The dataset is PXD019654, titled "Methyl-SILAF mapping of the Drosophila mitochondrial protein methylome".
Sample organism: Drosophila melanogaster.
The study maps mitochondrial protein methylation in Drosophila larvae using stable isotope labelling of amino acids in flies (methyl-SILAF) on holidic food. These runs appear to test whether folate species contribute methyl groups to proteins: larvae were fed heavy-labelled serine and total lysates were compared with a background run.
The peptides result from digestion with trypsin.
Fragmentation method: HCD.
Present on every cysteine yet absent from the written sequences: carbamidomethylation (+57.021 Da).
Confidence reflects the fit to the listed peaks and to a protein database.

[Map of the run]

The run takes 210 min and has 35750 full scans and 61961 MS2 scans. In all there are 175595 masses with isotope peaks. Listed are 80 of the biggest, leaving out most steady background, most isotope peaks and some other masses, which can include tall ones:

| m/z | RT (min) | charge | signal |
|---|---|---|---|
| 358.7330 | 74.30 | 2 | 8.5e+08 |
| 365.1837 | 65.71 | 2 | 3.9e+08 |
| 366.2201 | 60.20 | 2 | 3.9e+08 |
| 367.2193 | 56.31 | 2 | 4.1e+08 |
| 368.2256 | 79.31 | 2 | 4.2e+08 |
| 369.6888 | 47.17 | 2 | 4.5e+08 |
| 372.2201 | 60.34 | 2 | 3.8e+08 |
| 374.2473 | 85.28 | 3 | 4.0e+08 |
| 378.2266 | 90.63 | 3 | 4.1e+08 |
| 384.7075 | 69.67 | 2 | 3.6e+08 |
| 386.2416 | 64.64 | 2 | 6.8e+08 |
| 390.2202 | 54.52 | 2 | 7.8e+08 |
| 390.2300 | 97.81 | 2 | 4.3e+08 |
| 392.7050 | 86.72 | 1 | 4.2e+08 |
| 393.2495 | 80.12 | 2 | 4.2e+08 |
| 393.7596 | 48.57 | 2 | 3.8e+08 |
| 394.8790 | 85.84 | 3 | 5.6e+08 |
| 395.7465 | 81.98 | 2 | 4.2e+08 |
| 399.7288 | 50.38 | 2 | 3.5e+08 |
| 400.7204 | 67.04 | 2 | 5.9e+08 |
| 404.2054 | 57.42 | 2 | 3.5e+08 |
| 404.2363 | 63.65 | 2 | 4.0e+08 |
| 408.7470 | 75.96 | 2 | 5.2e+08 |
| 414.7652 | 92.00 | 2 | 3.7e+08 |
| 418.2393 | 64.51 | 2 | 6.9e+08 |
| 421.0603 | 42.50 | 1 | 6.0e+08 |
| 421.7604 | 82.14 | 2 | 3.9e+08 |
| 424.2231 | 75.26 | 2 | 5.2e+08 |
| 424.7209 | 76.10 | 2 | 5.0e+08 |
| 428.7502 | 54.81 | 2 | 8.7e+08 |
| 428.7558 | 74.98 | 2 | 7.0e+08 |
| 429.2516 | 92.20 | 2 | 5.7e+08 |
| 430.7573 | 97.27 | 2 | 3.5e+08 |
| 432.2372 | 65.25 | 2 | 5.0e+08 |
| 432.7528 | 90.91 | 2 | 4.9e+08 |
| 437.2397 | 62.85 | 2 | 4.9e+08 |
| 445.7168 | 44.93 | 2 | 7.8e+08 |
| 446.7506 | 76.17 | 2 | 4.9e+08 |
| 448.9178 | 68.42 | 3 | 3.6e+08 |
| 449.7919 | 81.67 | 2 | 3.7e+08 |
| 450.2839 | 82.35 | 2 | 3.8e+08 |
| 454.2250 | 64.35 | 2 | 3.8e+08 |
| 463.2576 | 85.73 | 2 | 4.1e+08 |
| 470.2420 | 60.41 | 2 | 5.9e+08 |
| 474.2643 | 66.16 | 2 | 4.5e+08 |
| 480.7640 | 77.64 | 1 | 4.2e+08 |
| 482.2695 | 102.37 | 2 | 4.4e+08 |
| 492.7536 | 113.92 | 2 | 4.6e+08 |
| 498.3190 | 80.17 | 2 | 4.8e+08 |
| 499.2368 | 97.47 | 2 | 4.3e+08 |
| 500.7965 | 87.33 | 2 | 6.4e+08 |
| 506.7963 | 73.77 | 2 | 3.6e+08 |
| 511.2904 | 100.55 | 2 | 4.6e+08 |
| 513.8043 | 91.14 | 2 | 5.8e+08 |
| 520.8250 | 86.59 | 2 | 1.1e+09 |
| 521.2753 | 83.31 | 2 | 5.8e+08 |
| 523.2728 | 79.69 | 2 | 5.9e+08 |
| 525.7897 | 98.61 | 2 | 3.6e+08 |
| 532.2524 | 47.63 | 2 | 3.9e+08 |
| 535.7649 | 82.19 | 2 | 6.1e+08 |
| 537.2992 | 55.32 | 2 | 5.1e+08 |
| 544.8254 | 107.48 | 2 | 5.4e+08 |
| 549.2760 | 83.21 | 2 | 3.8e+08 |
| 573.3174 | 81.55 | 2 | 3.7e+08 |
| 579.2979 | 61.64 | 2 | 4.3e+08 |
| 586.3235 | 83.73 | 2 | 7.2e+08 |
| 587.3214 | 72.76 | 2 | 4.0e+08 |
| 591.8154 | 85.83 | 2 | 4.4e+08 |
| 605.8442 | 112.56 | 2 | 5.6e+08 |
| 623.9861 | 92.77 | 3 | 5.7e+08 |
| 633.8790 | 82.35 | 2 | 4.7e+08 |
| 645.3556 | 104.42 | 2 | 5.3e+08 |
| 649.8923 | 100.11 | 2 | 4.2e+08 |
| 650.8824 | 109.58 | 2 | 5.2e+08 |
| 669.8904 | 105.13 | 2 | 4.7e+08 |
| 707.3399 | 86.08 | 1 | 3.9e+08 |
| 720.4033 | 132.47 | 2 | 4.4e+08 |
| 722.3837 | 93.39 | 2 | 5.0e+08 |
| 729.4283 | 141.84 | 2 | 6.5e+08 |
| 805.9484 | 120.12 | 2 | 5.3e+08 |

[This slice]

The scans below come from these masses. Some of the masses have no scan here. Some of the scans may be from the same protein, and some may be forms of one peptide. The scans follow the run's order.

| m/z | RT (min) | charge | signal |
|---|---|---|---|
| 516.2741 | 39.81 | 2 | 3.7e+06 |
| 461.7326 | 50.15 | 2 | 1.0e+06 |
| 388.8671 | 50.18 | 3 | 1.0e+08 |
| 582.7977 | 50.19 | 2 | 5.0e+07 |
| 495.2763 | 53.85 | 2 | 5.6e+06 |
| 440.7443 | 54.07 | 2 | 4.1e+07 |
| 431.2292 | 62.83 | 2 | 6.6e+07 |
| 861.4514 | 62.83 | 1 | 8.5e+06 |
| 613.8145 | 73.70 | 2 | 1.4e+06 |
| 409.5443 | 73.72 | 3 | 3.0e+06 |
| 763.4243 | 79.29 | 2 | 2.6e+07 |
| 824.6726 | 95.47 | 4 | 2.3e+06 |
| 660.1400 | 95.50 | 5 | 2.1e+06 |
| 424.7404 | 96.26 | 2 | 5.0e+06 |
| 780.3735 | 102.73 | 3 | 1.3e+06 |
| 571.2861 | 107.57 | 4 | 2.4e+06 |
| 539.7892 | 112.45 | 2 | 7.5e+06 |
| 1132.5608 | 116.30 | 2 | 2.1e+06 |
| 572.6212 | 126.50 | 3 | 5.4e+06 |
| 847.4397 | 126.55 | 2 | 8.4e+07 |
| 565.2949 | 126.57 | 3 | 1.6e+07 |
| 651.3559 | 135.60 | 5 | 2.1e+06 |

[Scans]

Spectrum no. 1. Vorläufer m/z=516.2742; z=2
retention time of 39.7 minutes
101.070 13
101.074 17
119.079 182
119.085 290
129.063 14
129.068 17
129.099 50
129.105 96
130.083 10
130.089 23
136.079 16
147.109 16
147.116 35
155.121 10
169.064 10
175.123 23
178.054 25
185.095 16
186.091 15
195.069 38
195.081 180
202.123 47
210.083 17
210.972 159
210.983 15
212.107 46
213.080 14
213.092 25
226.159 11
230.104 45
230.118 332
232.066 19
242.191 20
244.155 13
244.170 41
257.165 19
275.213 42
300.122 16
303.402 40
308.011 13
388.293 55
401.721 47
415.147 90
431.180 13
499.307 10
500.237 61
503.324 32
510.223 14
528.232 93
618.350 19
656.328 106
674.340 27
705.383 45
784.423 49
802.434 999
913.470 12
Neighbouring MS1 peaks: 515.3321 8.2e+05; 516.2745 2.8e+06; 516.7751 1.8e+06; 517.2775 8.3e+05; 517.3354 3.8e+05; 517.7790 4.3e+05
Ion assignments: y1 (147.12) | y2 (275.21) | y3 (388.29) | y4 (503.32) | y5 (618.35) | y6 (705.38) | y7 (802.43) | y7^2 (401.72) | b2 (230.12) | y1-NH3 (130.09) | y7-H2O (784.42) | y8-NH3 (913.47) | b2-H2O (212.11) | b2-NH3 (213.09) | a2 (202.12) | int PS (185.10) | int PSD (300.12) | int PSDD (415.15) | int SDDL (431.18) | int PSDDL (528.23) | int PSDDLK (656.33)
Proposed sequence: TQPSDDLKK
Est. probability: 0.99
From: Superoxide dismutase [Mn], mitochondrial (Sod2, Q00637)

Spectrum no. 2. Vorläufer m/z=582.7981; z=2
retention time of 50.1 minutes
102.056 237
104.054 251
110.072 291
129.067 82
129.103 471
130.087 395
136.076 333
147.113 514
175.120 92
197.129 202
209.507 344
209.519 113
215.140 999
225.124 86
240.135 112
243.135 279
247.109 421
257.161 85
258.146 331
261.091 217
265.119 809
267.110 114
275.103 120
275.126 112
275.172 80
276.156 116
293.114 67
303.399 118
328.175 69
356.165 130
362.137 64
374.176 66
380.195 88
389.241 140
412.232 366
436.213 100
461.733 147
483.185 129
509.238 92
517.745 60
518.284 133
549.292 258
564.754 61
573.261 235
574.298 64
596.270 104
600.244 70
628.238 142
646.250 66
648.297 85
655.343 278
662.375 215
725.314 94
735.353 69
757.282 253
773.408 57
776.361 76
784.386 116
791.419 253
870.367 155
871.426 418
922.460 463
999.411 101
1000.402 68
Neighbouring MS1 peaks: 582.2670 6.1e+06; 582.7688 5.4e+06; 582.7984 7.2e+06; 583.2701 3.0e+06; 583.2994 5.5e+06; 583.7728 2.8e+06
Ion assignments: y1 (147.11) | y2 (275.17) | y3 (412.23) | y4 (549.29) | y5 (662.38) | y6 (791.42) | y7 (922.46) | y7^2 (461.73) | b2 (243.14) | b3 (374.18) | y1-H2O (129.10) | y1-NH3 (130.09) | y2-H2O (257.16) | y2-NH3 (258.15) | y6-H2O (773.41) | b2-H2O (225.12) | b3-H2O (356.17) | b6-H2O (735.35) | a1 (102.06) | a2 (215.14) | int ME (261.09) | int HH (275.13) | int ELH (380.20) | immonium M (104.05) | immonium H (110.07)
Proposed sequence: EIMELHHQK
Est. probability: 0.99
From: Superoxide dismutase [Mn], mitochondrial (Sod2, Q00637)
Apparently also in the isolation window: EYSEHELEK, 2+, precursor 582.27. Ions: y2 (276.16) | b2 (293.11) | y3 (389.24) | y4 (518.28) | b5 (646.25) | y5 (655.34) | y6 (784.39)

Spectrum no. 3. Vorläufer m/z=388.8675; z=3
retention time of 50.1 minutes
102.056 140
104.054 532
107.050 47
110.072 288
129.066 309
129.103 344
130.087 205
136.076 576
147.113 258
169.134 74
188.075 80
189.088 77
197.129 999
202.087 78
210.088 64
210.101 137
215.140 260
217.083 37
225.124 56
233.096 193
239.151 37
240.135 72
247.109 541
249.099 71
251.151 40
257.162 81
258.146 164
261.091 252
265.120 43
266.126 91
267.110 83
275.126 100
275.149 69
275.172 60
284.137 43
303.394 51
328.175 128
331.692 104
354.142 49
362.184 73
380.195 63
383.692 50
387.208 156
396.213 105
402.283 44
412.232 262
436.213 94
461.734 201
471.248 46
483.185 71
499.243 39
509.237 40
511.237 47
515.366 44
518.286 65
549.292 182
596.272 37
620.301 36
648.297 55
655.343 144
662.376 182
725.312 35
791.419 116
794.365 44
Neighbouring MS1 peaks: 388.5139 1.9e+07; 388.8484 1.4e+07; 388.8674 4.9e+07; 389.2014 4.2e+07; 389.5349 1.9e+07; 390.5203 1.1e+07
Same neutral mass as scan 2, in a different charge state and at about the same time. Shared peaks include that scan's y1, y2, y3, y4, y5, y6 and y7^2.
Ion assignments: y1 (147.11) | y2 (275.17) | y3 (412.23) | y4 (549.29) | y4^2 (275.15) | y5 (662.38) | y5^2 (331.69) | y6 (791.42) | y6^2 (396.21) | y7^2 (461.73) | y1-H2O (129.10) | y1-NH3 (130.09) | y2-H2O (257.16) | y2-NH3 (258.15) | y6-H2O^2 (387.21) | b2-H2O (225.12) | a1 (102.06) | a2 (215.14) | int ELH-H2O (362.18) | int ELH (380.20) | int MELH (511.24) | immonium M (104.05) | immonium H (110.07)
Proposed sequence: EIMELHHQK
Est. probability: 0.99
From: Superoxide dismutase [Mn], mitochondrial (Sod2, Q00637)

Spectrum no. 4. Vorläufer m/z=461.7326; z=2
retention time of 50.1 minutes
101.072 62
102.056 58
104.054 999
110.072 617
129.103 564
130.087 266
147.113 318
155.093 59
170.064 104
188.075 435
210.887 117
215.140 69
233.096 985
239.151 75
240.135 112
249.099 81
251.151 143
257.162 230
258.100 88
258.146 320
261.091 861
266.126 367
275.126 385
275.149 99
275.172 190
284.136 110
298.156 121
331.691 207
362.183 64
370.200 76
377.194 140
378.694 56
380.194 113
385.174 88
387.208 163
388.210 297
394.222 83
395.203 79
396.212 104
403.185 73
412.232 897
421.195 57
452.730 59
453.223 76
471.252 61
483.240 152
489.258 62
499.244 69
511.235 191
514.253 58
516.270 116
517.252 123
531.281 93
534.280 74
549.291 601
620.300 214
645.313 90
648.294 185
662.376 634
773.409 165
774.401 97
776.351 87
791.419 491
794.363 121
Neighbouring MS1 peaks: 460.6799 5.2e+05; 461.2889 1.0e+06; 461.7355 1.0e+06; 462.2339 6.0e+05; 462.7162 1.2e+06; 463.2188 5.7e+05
Compared with scan 3, the neutral mass is about 242.13 Da lighter. Recurring here: that scan's y2, y3, y4, y4^2, y5, y5^2, y6 and y6^2.
Ion assignments: y1 (147.11) | y2 (275.17) | y3 (412.23) | y4 (549.29) | y4^2 (275.15) | y5 (662.38) | y5^2 (331.69) | y6 (791.42) | y6^2 (396.21) | b2 (261.09) | b4 (511.24) | b5 (648.29) | b6 (776.35) | y1-H2O (129.10) | y1-NH3 (130.09) | y2-H2O (257.16) | y2-NH3 (258.15) | y3-H2O (394.22) | y3-NH3 (395.20) | y4-H2O (531.28) | y6-H2O (773.41) | y6-H2O^2 (387.21) | a2 (233.10) | a4 (483.24) | a5 (620.30) | precursor-H2O^2 (452.73) | precursor-NH3^2 (453.22) | int LH (251.15) | int HQ (266.13) | int HH (275.13) | int ELH-H2O (362.18) | int ELH (380.19) | int LHH (388.21) | int HHQ (403.19) | int LHHQ (516.27) | int ELHH (517.25) | immonium Q (101.07) | immonium E (102.06) | immonium M (104.05) | immonium H (110.07)
Proposed sequence: MELHHQK
Est. probability: 0.99
From: Superoxide dismutase [Mn], mitochondrial (Sod2, Q00637)

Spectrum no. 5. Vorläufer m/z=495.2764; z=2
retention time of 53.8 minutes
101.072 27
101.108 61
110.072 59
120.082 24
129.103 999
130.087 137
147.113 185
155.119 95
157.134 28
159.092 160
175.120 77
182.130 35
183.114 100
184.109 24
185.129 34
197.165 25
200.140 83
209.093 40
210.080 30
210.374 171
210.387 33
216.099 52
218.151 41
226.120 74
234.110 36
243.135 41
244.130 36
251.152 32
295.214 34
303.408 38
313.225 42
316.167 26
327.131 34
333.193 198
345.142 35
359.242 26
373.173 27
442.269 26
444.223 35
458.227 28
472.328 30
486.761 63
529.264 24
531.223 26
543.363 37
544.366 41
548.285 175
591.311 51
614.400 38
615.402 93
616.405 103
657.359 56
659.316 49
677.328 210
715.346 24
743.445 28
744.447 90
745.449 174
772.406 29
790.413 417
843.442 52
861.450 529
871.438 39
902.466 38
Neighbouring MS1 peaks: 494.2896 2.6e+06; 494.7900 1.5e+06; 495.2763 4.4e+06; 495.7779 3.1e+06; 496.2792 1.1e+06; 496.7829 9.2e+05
Ion assignments: y1 (147.11) | y2 (333.19) | y4 (548.29) | y5 (677.33) | y6 (790.41) | y7 (861.45) | b2 (200.14) | b3 (313.23) | b4 (442.27) | b6 (657.36) | b7 (843.44) | y1-H2O (129.10) | y1-NH3 (130.09) | y2-NH3 (316.17) | y3-NH3 (444.22) | y5-H2O (659.32) | y6-H2O (772.41) | b2-H2O (182.13) | b2-NH3 (183.11) | b3-H2O (295.21) | a1 (101.11) | precursor-NH3^2 (486.76) | int AI-CO (157.13) | int AI (185.13) | int SQ (216.10) | int IE (243.14) | int ESQ-H2O (327.13) | int ESQ (345.14) | int IESQ (458.23) | int ESQW (531.22) | immonium Q (101.07) | immonium W (159.09)
Proposed sequence: KAIESQWK
Est. probability: 0.99
From: Superoxide dismutase [Mn], mitochondrial (Sod2, Q00637)
Apparently also in the isolation window: DKEAAIIAR, 2+, precursor 493.79. Ions: y1 (175.12) | b2 (244.13) | y3 (359.24) | b3 (373.17) | y4 (472.33) | y5 (543.36) | y6 (614.40) | y7 (743.45)

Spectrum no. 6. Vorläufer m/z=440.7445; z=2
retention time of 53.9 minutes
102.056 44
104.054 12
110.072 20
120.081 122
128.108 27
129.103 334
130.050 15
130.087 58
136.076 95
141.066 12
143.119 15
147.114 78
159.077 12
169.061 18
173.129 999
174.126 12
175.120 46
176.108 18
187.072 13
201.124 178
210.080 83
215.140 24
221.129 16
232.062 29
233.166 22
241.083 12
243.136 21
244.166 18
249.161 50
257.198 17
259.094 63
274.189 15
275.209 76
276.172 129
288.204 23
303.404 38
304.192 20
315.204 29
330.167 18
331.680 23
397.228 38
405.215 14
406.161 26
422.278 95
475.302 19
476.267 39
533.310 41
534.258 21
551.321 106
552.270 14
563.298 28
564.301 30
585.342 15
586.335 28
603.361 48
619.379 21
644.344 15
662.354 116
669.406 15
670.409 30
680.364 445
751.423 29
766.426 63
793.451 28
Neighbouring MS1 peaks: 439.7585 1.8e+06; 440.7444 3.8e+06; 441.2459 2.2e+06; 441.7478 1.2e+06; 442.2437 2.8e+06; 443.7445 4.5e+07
Ion assignments: y1 (147.11) | y2 (275.21) | y3 (422.28) | y4 (551.32) | y5 (680.36) | y6 (793.45) | y6^2 (397.23) | b2 (201.12) | b3 (330.17) | y1-H2O (129.10) | y1-NH3 (130.09) | y2-H2O (257.20) | y4-H2O (533.31) | y5-H2O (662.35) | y5-H2O^2 (331.68) | a2 (173.13) | int LE-CO (215.14) | int EE-H2O (241.08) | int LE (243.14) | int EE (259.09) | int FK (276.17) | int EFK (405.22) | int EEF (406.16) | int EEFK (534.26) | immonium E (102.06) | immonium F (120.08)
Proposed sequence: SLEEFKK
Est. probability: 0.99
From: Superoxide dismutase [Mn], mitochondrial (Sod2, Q00637)

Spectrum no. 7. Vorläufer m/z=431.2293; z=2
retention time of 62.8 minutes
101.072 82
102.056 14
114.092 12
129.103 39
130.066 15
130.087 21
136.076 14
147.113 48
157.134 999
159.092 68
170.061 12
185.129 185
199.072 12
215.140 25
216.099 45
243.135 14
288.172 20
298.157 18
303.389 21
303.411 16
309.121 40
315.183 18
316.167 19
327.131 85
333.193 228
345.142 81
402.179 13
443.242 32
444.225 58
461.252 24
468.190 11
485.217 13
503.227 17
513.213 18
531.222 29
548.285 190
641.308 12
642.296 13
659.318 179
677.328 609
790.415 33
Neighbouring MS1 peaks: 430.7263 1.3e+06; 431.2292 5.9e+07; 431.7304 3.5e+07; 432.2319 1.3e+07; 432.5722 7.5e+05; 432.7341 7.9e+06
Compared with scan 5, this peptide measures about 128.09 Da lighter. Recurring here: scan 5's y1, y2, y4, y5 and y6. Moved by the same mass: scan 5's b3 to 185.13 (b2 here).
Ion assignments: y1 (147.11) | y2 (333.19) | y3 (461.25) | y4 (548.29) | y5 (677.33) | y6 (790.42) | b2 (185.13) | y1-H2O (129.10) | y1-NH3 (130.09) | y2-H2O (315.18) | y2-NH3 (316.17) | y3-H2O (443.24) | y3-NH3 (444.23) | y5-H2O (659.32) | a2 (157.13) | int IE-CO (215.14) | int SQ (216.10) | int IE (243.14) | int ESQ-H2O (327.13) | int ESQ (345.14) | int SQW (402.18) | int ESQW (531.22) | immonium Q (101.07) | immonium E (102.06) | immonium W (159.09)
Proposed sequence: AIESQWK
Est. probability: 0.99
From: Superoxide dismutase [Mn], mitochondrial (Sod2, Q00637)

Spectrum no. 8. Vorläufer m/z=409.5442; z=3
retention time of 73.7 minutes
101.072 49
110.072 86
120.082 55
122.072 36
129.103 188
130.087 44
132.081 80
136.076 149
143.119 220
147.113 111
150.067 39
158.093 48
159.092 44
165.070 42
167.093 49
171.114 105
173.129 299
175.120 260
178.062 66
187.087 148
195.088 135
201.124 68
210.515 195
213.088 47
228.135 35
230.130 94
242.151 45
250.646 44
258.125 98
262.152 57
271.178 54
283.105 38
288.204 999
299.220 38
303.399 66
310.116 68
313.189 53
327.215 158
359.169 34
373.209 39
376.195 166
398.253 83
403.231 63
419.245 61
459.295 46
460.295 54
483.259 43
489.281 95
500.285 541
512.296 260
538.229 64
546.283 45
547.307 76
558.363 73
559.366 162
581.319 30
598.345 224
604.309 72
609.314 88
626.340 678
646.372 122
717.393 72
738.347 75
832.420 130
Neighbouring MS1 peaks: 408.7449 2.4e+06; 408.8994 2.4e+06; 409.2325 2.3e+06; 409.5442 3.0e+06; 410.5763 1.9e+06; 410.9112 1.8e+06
Ion assignments: y1 (175.12) | y2 (262.15) | y3 (376.20) | y4 (489.28) | y5 (604.31) | y6 (717.39) | y7 (832.42) | b2 (201.12) | b7 (738.35) | y1-NH3 (158.09) | y3-NH3 (359.17) | a2 (173.13) | immonium H (110.07)
Proposed sequence: SLGHDLDLNSR
Est. probability: 0.99
From: Adenosine deaminase (Adgf-A, Q9VVK5)
Apparently also in the isolation window: RGIANNVPDLR, 3+, precursor 408.90. Ions: y2 (288.20) | b3 (327.22) | b4 (398.25) | y3 (403.23) | y4 (500.29) | b5 (512.30) | b6 (626.34)

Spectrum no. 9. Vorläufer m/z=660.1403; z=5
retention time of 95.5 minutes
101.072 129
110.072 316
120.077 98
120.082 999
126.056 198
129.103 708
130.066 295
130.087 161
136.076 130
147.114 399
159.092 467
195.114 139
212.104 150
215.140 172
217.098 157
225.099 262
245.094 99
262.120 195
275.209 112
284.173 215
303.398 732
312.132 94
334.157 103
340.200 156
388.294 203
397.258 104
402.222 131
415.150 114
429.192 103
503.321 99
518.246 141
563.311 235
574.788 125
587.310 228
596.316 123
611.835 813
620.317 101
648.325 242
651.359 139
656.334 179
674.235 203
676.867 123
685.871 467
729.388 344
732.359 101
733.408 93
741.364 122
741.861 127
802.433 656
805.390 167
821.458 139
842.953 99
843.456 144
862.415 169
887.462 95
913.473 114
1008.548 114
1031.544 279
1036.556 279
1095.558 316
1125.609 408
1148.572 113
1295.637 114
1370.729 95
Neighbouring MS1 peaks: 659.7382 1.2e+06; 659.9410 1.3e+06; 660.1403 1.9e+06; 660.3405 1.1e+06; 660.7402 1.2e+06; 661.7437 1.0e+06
Ion assignments: y1 (147.11) | y2 (275.21) | y3 (388.29) | y4 (503.32) | y7 (802.43) | y9 (1031.54) | y12 (1370.73) | y12^2 (685.87) | y13^2 (729.39) | y15^2 (842.95) | b2 (262.12) | b10^2 (518.25) | b11 (1148.57) | b11^2 (574.79) | b12 (1295.64) | b12^2 (648.33) | b13^2 (741.36) | b14^2 (805.39) | b15^2 (862.42) | y1-H2O (129.10) | y1-NH3 (130.09) | y8-NH3 (913.47) | y12-H2O^2 (676.87) | b2-NH3 (245.09) | b13-H2O^2 (732.36) | int PN (212.10) | int TI (215.14) | int FW (334.16) | int PNK (340.20) | int PSDD (415.15) | int WQN (429.19) | int PSDDLK (656.33) | immonium Q (101.07) | immonium H (110.07) | immonium F (120.08) | immonium W (159.09) | b13^2 iso1 (741.86) | y15^2 iso1 (843.46)
Proposed sequence: FNGGGHINHTIFWQNLSPNKTQPSDDLKK isolated at M+3
Est. probability: 0.99
From: Superoxide dismutase [Mn], mitochondrial (Sod2, Q00637)

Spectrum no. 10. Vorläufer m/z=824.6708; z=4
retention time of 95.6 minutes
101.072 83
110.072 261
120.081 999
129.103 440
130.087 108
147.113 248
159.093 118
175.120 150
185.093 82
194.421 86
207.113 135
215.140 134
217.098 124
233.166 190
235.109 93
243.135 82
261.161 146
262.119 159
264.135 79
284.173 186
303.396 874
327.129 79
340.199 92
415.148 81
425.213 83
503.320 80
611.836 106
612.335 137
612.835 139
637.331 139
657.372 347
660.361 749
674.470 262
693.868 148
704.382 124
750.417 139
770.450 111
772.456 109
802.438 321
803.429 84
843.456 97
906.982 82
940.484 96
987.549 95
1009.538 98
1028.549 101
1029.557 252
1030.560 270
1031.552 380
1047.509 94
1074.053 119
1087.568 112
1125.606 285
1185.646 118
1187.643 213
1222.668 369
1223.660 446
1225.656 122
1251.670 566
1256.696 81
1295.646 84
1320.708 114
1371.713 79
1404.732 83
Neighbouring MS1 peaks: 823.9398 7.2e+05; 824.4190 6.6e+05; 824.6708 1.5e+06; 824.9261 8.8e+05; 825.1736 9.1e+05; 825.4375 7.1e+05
Ion assignments: y1 (147.11) | y4 (503.32) | y7 (802.44) | y9 (1031.55) | y12 (1371.71) | y15^2 (843.46) | y18^2 (1074.05) | b2 (262.12) | b12 (1295.65) | y1-H2O (129.10) | y1-NH3 (130.09) | int PSDD (415.15) | immonium Q (101.07) | immonium H (110.07) | immonium F (120.08) | immonium W (159.09)
Proposed sequence: FNGGGHINHTIFWQNLSPN(deam)KTQPSDDLKK isolated at M+1
Est. probability: 0.45
Also possible: FNGGGHINHTIFWQNLSPNKTQPSDDLKK isolated at M+2 (0.30); FNGGGHINHTIFWQN(deam)LSPNKTQPSDDLKK isolated at M+1 (0.10)
The 1 Da shift has two readings: isotope or deamidation.
From: Superoxide dismutase [Mn], mitochondrial (Sod2, Q00637)

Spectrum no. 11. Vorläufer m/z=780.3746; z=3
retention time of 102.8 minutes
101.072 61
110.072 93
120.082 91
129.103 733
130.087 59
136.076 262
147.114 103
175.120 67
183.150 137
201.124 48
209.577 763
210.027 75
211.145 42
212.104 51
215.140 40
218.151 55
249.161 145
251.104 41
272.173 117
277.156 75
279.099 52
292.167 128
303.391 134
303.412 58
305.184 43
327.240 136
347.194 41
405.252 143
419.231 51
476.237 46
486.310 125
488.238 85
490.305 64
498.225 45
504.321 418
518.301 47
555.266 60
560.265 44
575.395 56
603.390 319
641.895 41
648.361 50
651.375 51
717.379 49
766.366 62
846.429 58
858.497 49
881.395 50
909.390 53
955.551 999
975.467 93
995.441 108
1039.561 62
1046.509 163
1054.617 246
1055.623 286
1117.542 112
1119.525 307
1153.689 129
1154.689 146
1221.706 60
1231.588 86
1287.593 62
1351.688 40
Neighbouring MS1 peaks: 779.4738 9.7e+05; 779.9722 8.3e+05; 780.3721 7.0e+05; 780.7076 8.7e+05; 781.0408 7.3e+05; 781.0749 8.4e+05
Ion assignments: y1 (147.11) | y2 (218.15) | y3 (347.19) | y4 (476.24) | y6 (717.38) | y7 (846.43) | y8 (975.47) | y8^2 (488.24) | y9 (1046.51) | y10 (1117.54) | y11 (1231.59) | b6 (766.37) | b7 (881.40) | b8 (995.44) | b8^2 (498.23) | y1-H2O (129.10) | y1-NH3 (130.09) | y2-NH3 (201.12) | immonium Q (101.07) | immonium H (110.07) | immonium Y (136.08)
Proposed sequence: HHQTYVN(deam)NLNAAEEQLEEAK
Est. probability: 0.90
Also possible: HHQTYVNN(deam)LNAAEEQLEEAK (0.05)
The fragments leave the site open.
From: Superoxide dismutase [Mn], mitochondrial (Sod2, Q00637)

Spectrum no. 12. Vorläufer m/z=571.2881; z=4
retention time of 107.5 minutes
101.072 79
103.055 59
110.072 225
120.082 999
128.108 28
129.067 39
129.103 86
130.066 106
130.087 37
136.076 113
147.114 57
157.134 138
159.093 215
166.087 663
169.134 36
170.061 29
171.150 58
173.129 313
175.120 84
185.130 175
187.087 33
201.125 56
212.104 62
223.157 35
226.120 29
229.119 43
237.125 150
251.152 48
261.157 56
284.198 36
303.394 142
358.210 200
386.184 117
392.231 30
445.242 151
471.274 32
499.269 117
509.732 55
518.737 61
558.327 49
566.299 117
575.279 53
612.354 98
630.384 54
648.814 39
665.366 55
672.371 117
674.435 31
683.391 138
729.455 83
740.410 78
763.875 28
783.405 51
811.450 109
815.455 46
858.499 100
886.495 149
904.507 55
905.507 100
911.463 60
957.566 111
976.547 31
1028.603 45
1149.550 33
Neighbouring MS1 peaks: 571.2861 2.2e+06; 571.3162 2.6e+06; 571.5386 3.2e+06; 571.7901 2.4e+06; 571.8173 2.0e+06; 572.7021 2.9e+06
Ion assignments: y1 (147.11) | y2 (261.16) | y3 (358.21) | y4 (445.24) | y5 (558.33) | y6 (672.37) | b10^2 (518.74) | b11 (1149.55) | b11^2 (575.28) | b12^2 (648.81) | y1-H2O (129.10) | y1-NH3 (130.09) | y7-NH3 (783.41) | b10-H2O^2 (509.73) | int HTIF (499.27) | immonium Q (101.07) | immonium H (110.07) | immonium F (120.08) | immonium W (159.09)
Proposed sequence: FN(deam)GGGHINHTIFWQNLSPNK
Est. probability: 0.75
Also possible: FNGGGHIN(deam)HTIFWQNLSPNK (0.05)
The fragments leave the site open.
From: Superoxide dismutase [Mn], mitochondrial (Sod2, Q00637)

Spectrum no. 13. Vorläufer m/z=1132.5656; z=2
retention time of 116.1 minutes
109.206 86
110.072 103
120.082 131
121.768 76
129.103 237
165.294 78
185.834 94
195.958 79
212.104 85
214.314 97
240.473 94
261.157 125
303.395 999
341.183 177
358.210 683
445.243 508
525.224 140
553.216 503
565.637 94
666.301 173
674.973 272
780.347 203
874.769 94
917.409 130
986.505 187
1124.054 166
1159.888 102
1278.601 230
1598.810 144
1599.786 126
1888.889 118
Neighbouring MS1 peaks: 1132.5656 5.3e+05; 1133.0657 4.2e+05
Ion assignments: y2 (261.16) | y3 (358.21) | y4 (445.24) | y8 (986.51) | y13 (1598.81) | b6 (553.22) | b7 (666.30) | b8 (780.35) | b9 (917.41) | b12 (1278.60) | y1-H2O (129.10) | y3-NH3 (341.18) | b17-H2O (1888.89) | a6 (525.22) | precursor-NH3^2 (1124.05) | int PN (212.10) | immonium H (110.07) | immonium F (120.08)
Proposed sequence: FN(-nh3)GGGHINHTIFWQNLSPNK
Est. probability: 0.35
From: Superoxide dismutase [Mn], mitochondrial (Sod2, Q00637), if the peptide is right

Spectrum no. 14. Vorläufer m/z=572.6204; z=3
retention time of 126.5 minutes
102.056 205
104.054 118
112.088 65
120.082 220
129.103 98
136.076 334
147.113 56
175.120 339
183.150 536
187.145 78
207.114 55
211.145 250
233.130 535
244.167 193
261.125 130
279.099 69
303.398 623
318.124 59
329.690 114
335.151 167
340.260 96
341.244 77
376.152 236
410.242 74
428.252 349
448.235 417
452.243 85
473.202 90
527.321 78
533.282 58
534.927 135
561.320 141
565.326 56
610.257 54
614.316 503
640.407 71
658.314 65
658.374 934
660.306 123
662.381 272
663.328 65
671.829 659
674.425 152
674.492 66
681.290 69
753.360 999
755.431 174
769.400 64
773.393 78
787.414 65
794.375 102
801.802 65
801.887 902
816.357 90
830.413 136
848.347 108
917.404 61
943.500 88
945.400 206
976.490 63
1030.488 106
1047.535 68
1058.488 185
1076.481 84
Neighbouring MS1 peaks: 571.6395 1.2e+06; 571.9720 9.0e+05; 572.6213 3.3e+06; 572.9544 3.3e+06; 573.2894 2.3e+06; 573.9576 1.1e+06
Ion assignments: y1 (175.12) | y2 (335.15) | y3 (448.24) | y4 (561.32) | y5 (658.37) | y5^2 (329.69) | y6 (787.41) | y11^2 (671.83) | y12^2 (753.36) | y13^2 (801.89) | y13^3 (534.93) | b2 (211.15) | b7 (816.36) | b9 (1058.49) | y2-NH3 (318.12) | y6-H2O (769.40) | a2 (183.15) | a9 (1030.49) | int PY-CO (233.13) | int PY (261.13) | immonium E (102.06) | immonium R-NH3 (112.09) | immonium Y (136.08)
Proposed sequence: LPYDYAALEPIICR plus a sodium ion in place of a proton (+21.982 Da), site not determined
Est. probability: 0.90
From: Superoxide dismutase [Mn], mitochondrial (Sod2, Q00637)

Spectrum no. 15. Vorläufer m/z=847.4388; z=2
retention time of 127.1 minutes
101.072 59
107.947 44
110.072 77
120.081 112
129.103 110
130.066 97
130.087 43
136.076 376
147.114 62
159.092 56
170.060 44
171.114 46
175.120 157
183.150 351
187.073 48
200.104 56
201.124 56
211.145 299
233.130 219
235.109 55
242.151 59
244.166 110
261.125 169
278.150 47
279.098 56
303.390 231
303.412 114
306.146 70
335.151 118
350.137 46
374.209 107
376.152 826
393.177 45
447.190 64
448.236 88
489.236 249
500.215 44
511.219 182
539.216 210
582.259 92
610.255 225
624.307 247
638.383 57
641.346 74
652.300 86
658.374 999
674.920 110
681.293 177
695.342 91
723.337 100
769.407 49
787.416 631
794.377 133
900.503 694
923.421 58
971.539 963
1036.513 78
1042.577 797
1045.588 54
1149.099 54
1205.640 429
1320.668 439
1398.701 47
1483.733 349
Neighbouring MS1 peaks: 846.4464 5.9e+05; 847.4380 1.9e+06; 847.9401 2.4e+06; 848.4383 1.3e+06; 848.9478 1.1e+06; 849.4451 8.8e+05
Relative to scan 14, this peptide measures about 21.98 Da lighter. Recurring here: scan 14's b2, y1, y2, y3, y5 and y6. Moved by the same mass: that scan's b7 to 794.38, b9 to 1036.51.
Ion assignments: y1 (175.12) | y2 (335.15) | y3 (448.24) | y5 (658.37) | y6 (787.42) | y7 (900.50) | y8 (971.54) | y9 (1042.58) | y10 (1205.64) | y11 (1320.67) | y12 (1483.73) | b2 (211.15) | b3 (374.21) | b4 (489.24) | b5 (652.30) | b6 (723.34) | b7 (794.38) | b9 (1036.51) | y5-NH3 (641.35) | y6-H2O (769.41) | a2 (183.15) | a5 (624.31) | a6 (695.34) | int PY-CO (233.13) | int YA (235.11) | int PY (261.13) | int YD (279.10) | int YAA (306.15) | int DYA (350.14) | int PYD (376.15) | int PYDY (539.22) | int PYDYA (610.26) | int PYDYAA (681.29) | immonium Y (136.08)
Proposed sequence: LPYDYAALEPIICR
Est. probability: 0.99
From: Superoxide dismutase [Mn], mitochondrial (Sod2, Q00637)

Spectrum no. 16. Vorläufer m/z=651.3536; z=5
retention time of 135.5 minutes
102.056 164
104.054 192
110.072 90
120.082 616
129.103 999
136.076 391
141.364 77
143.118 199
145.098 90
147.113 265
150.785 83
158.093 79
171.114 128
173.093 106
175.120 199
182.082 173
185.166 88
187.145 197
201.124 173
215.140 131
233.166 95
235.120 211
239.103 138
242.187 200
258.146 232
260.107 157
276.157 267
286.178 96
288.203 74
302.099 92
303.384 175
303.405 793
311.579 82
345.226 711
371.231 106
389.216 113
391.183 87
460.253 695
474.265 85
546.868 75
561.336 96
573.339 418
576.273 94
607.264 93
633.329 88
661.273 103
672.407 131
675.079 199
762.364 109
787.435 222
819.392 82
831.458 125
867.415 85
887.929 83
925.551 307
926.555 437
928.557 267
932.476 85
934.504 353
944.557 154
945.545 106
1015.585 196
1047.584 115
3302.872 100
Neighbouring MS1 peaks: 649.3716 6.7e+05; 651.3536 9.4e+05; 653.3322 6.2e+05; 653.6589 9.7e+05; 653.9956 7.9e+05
Ion assignments: y1 (175.12) | y2 (288.20) | y3 (345.23) | y4 (460.25) | y5 (573.34) | y6 (672.41) | y7 (787.44) | y8 (934.50) | y9 (1047.58) | b2 (242.19) | b3 (371.23) | b5 (633.33) | b6 (762.36) | b7 (819.39) | b8 (932.48) | y1-NH3 (158.09) | int DEG (302.10) | immonium E (102.06) | immonium H (110.07) | immonium F (120.08)
Proposed sequence: LKEFDEGLVTPHLFKPSQHIFDVLDGIR isolated at M+2
Est. probability: 0.85
Also possible: LKEFDEGLVTPHLFKPSQ(deam)HIFDVLDGIR isolated at M+1 (0.10)
The 1 Da shift has two readings: isotope or deamidation.
From: Adenosine deaminase (Adgf-A, Q9VVK5)

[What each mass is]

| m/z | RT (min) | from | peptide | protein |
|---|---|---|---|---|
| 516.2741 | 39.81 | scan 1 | TQPSDDLKK | Sod2 |
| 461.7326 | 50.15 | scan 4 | MELHHQK | Sod2 |
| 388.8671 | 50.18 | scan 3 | EIMELHHQK | Sod2 |
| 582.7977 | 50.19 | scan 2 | EIMELHHQK | Sod2 |
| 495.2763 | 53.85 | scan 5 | KAIESQWK | Sod2 |
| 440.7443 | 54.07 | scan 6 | SLEEFKK | Sod2 |
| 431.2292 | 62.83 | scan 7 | AIESQWK | Sod2 |
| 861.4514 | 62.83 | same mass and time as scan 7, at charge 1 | AIESQWK | Sod2 |
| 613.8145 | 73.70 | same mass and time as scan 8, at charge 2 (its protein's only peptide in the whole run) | SLGHDLDLNSR | Adgf-A (rests on one peptide) |
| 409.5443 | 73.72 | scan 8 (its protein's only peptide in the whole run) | SLGHDLDLNSR | Adgf-A (rests on one peptide) |
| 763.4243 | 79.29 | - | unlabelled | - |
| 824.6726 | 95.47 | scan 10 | FNGGGHINHTIFWQNLSPN(deam)KTQPSDDLKK isolated at M+1 (uncertain) | Sod2 |
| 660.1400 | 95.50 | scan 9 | FNGGGHINHTIFWQNLSPNKTQPSDDLKK isolated at M+3 | Sod2 |
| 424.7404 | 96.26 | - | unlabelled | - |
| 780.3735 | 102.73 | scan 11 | HHQTYVN(deam)NLNAAEEQLEEAK (site uncertain) | Sod2 |
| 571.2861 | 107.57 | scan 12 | FN(deam)GGGHINHTIFWQNLSPNK (site uncertain) | Sod2 |
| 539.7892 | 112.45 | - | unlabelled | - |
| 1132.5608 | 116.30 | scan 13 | FN(-nh3)GGGHINHTIFWQNLSPNK (only a guess) | Sod2, if the peptide is right |
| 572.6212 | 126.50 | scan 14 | LPYDYAALEPIICR with a sodium ion in place of a proton (+21.982 Da) (unlocalised) | Sod2 |
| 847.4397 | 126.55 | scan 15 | LPYDYAALEPIICR | Sod2 |
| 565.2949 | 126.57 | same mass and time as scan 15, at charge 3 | LPYDYAALEPIICR | Sod2 |
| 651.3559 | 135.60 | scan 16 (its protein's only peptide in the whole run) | LKEFDEGLVTPHLFKPSQHIFDVLDGIR isolated at M+2 | Adgf-A (rests on one peptide) |

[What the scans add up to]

- Scans 1, 2, 3, 4, 5, 6, 7, 9, 10, 11, 12, 14 and 15: 10 peptides of Superoxide dismutase [Mn], mitochondrial (Sod2, Q00637). These scans cover residues 24-66 and 83-125 of its 217 residues. Scan 13 may belong here too.
- Scans 8 and 16: 2 peptides of Adenosine deaminase (Adgf-A, Q9VVK5). These scans cover residues 81-91 and 104-131 of its 553 residues.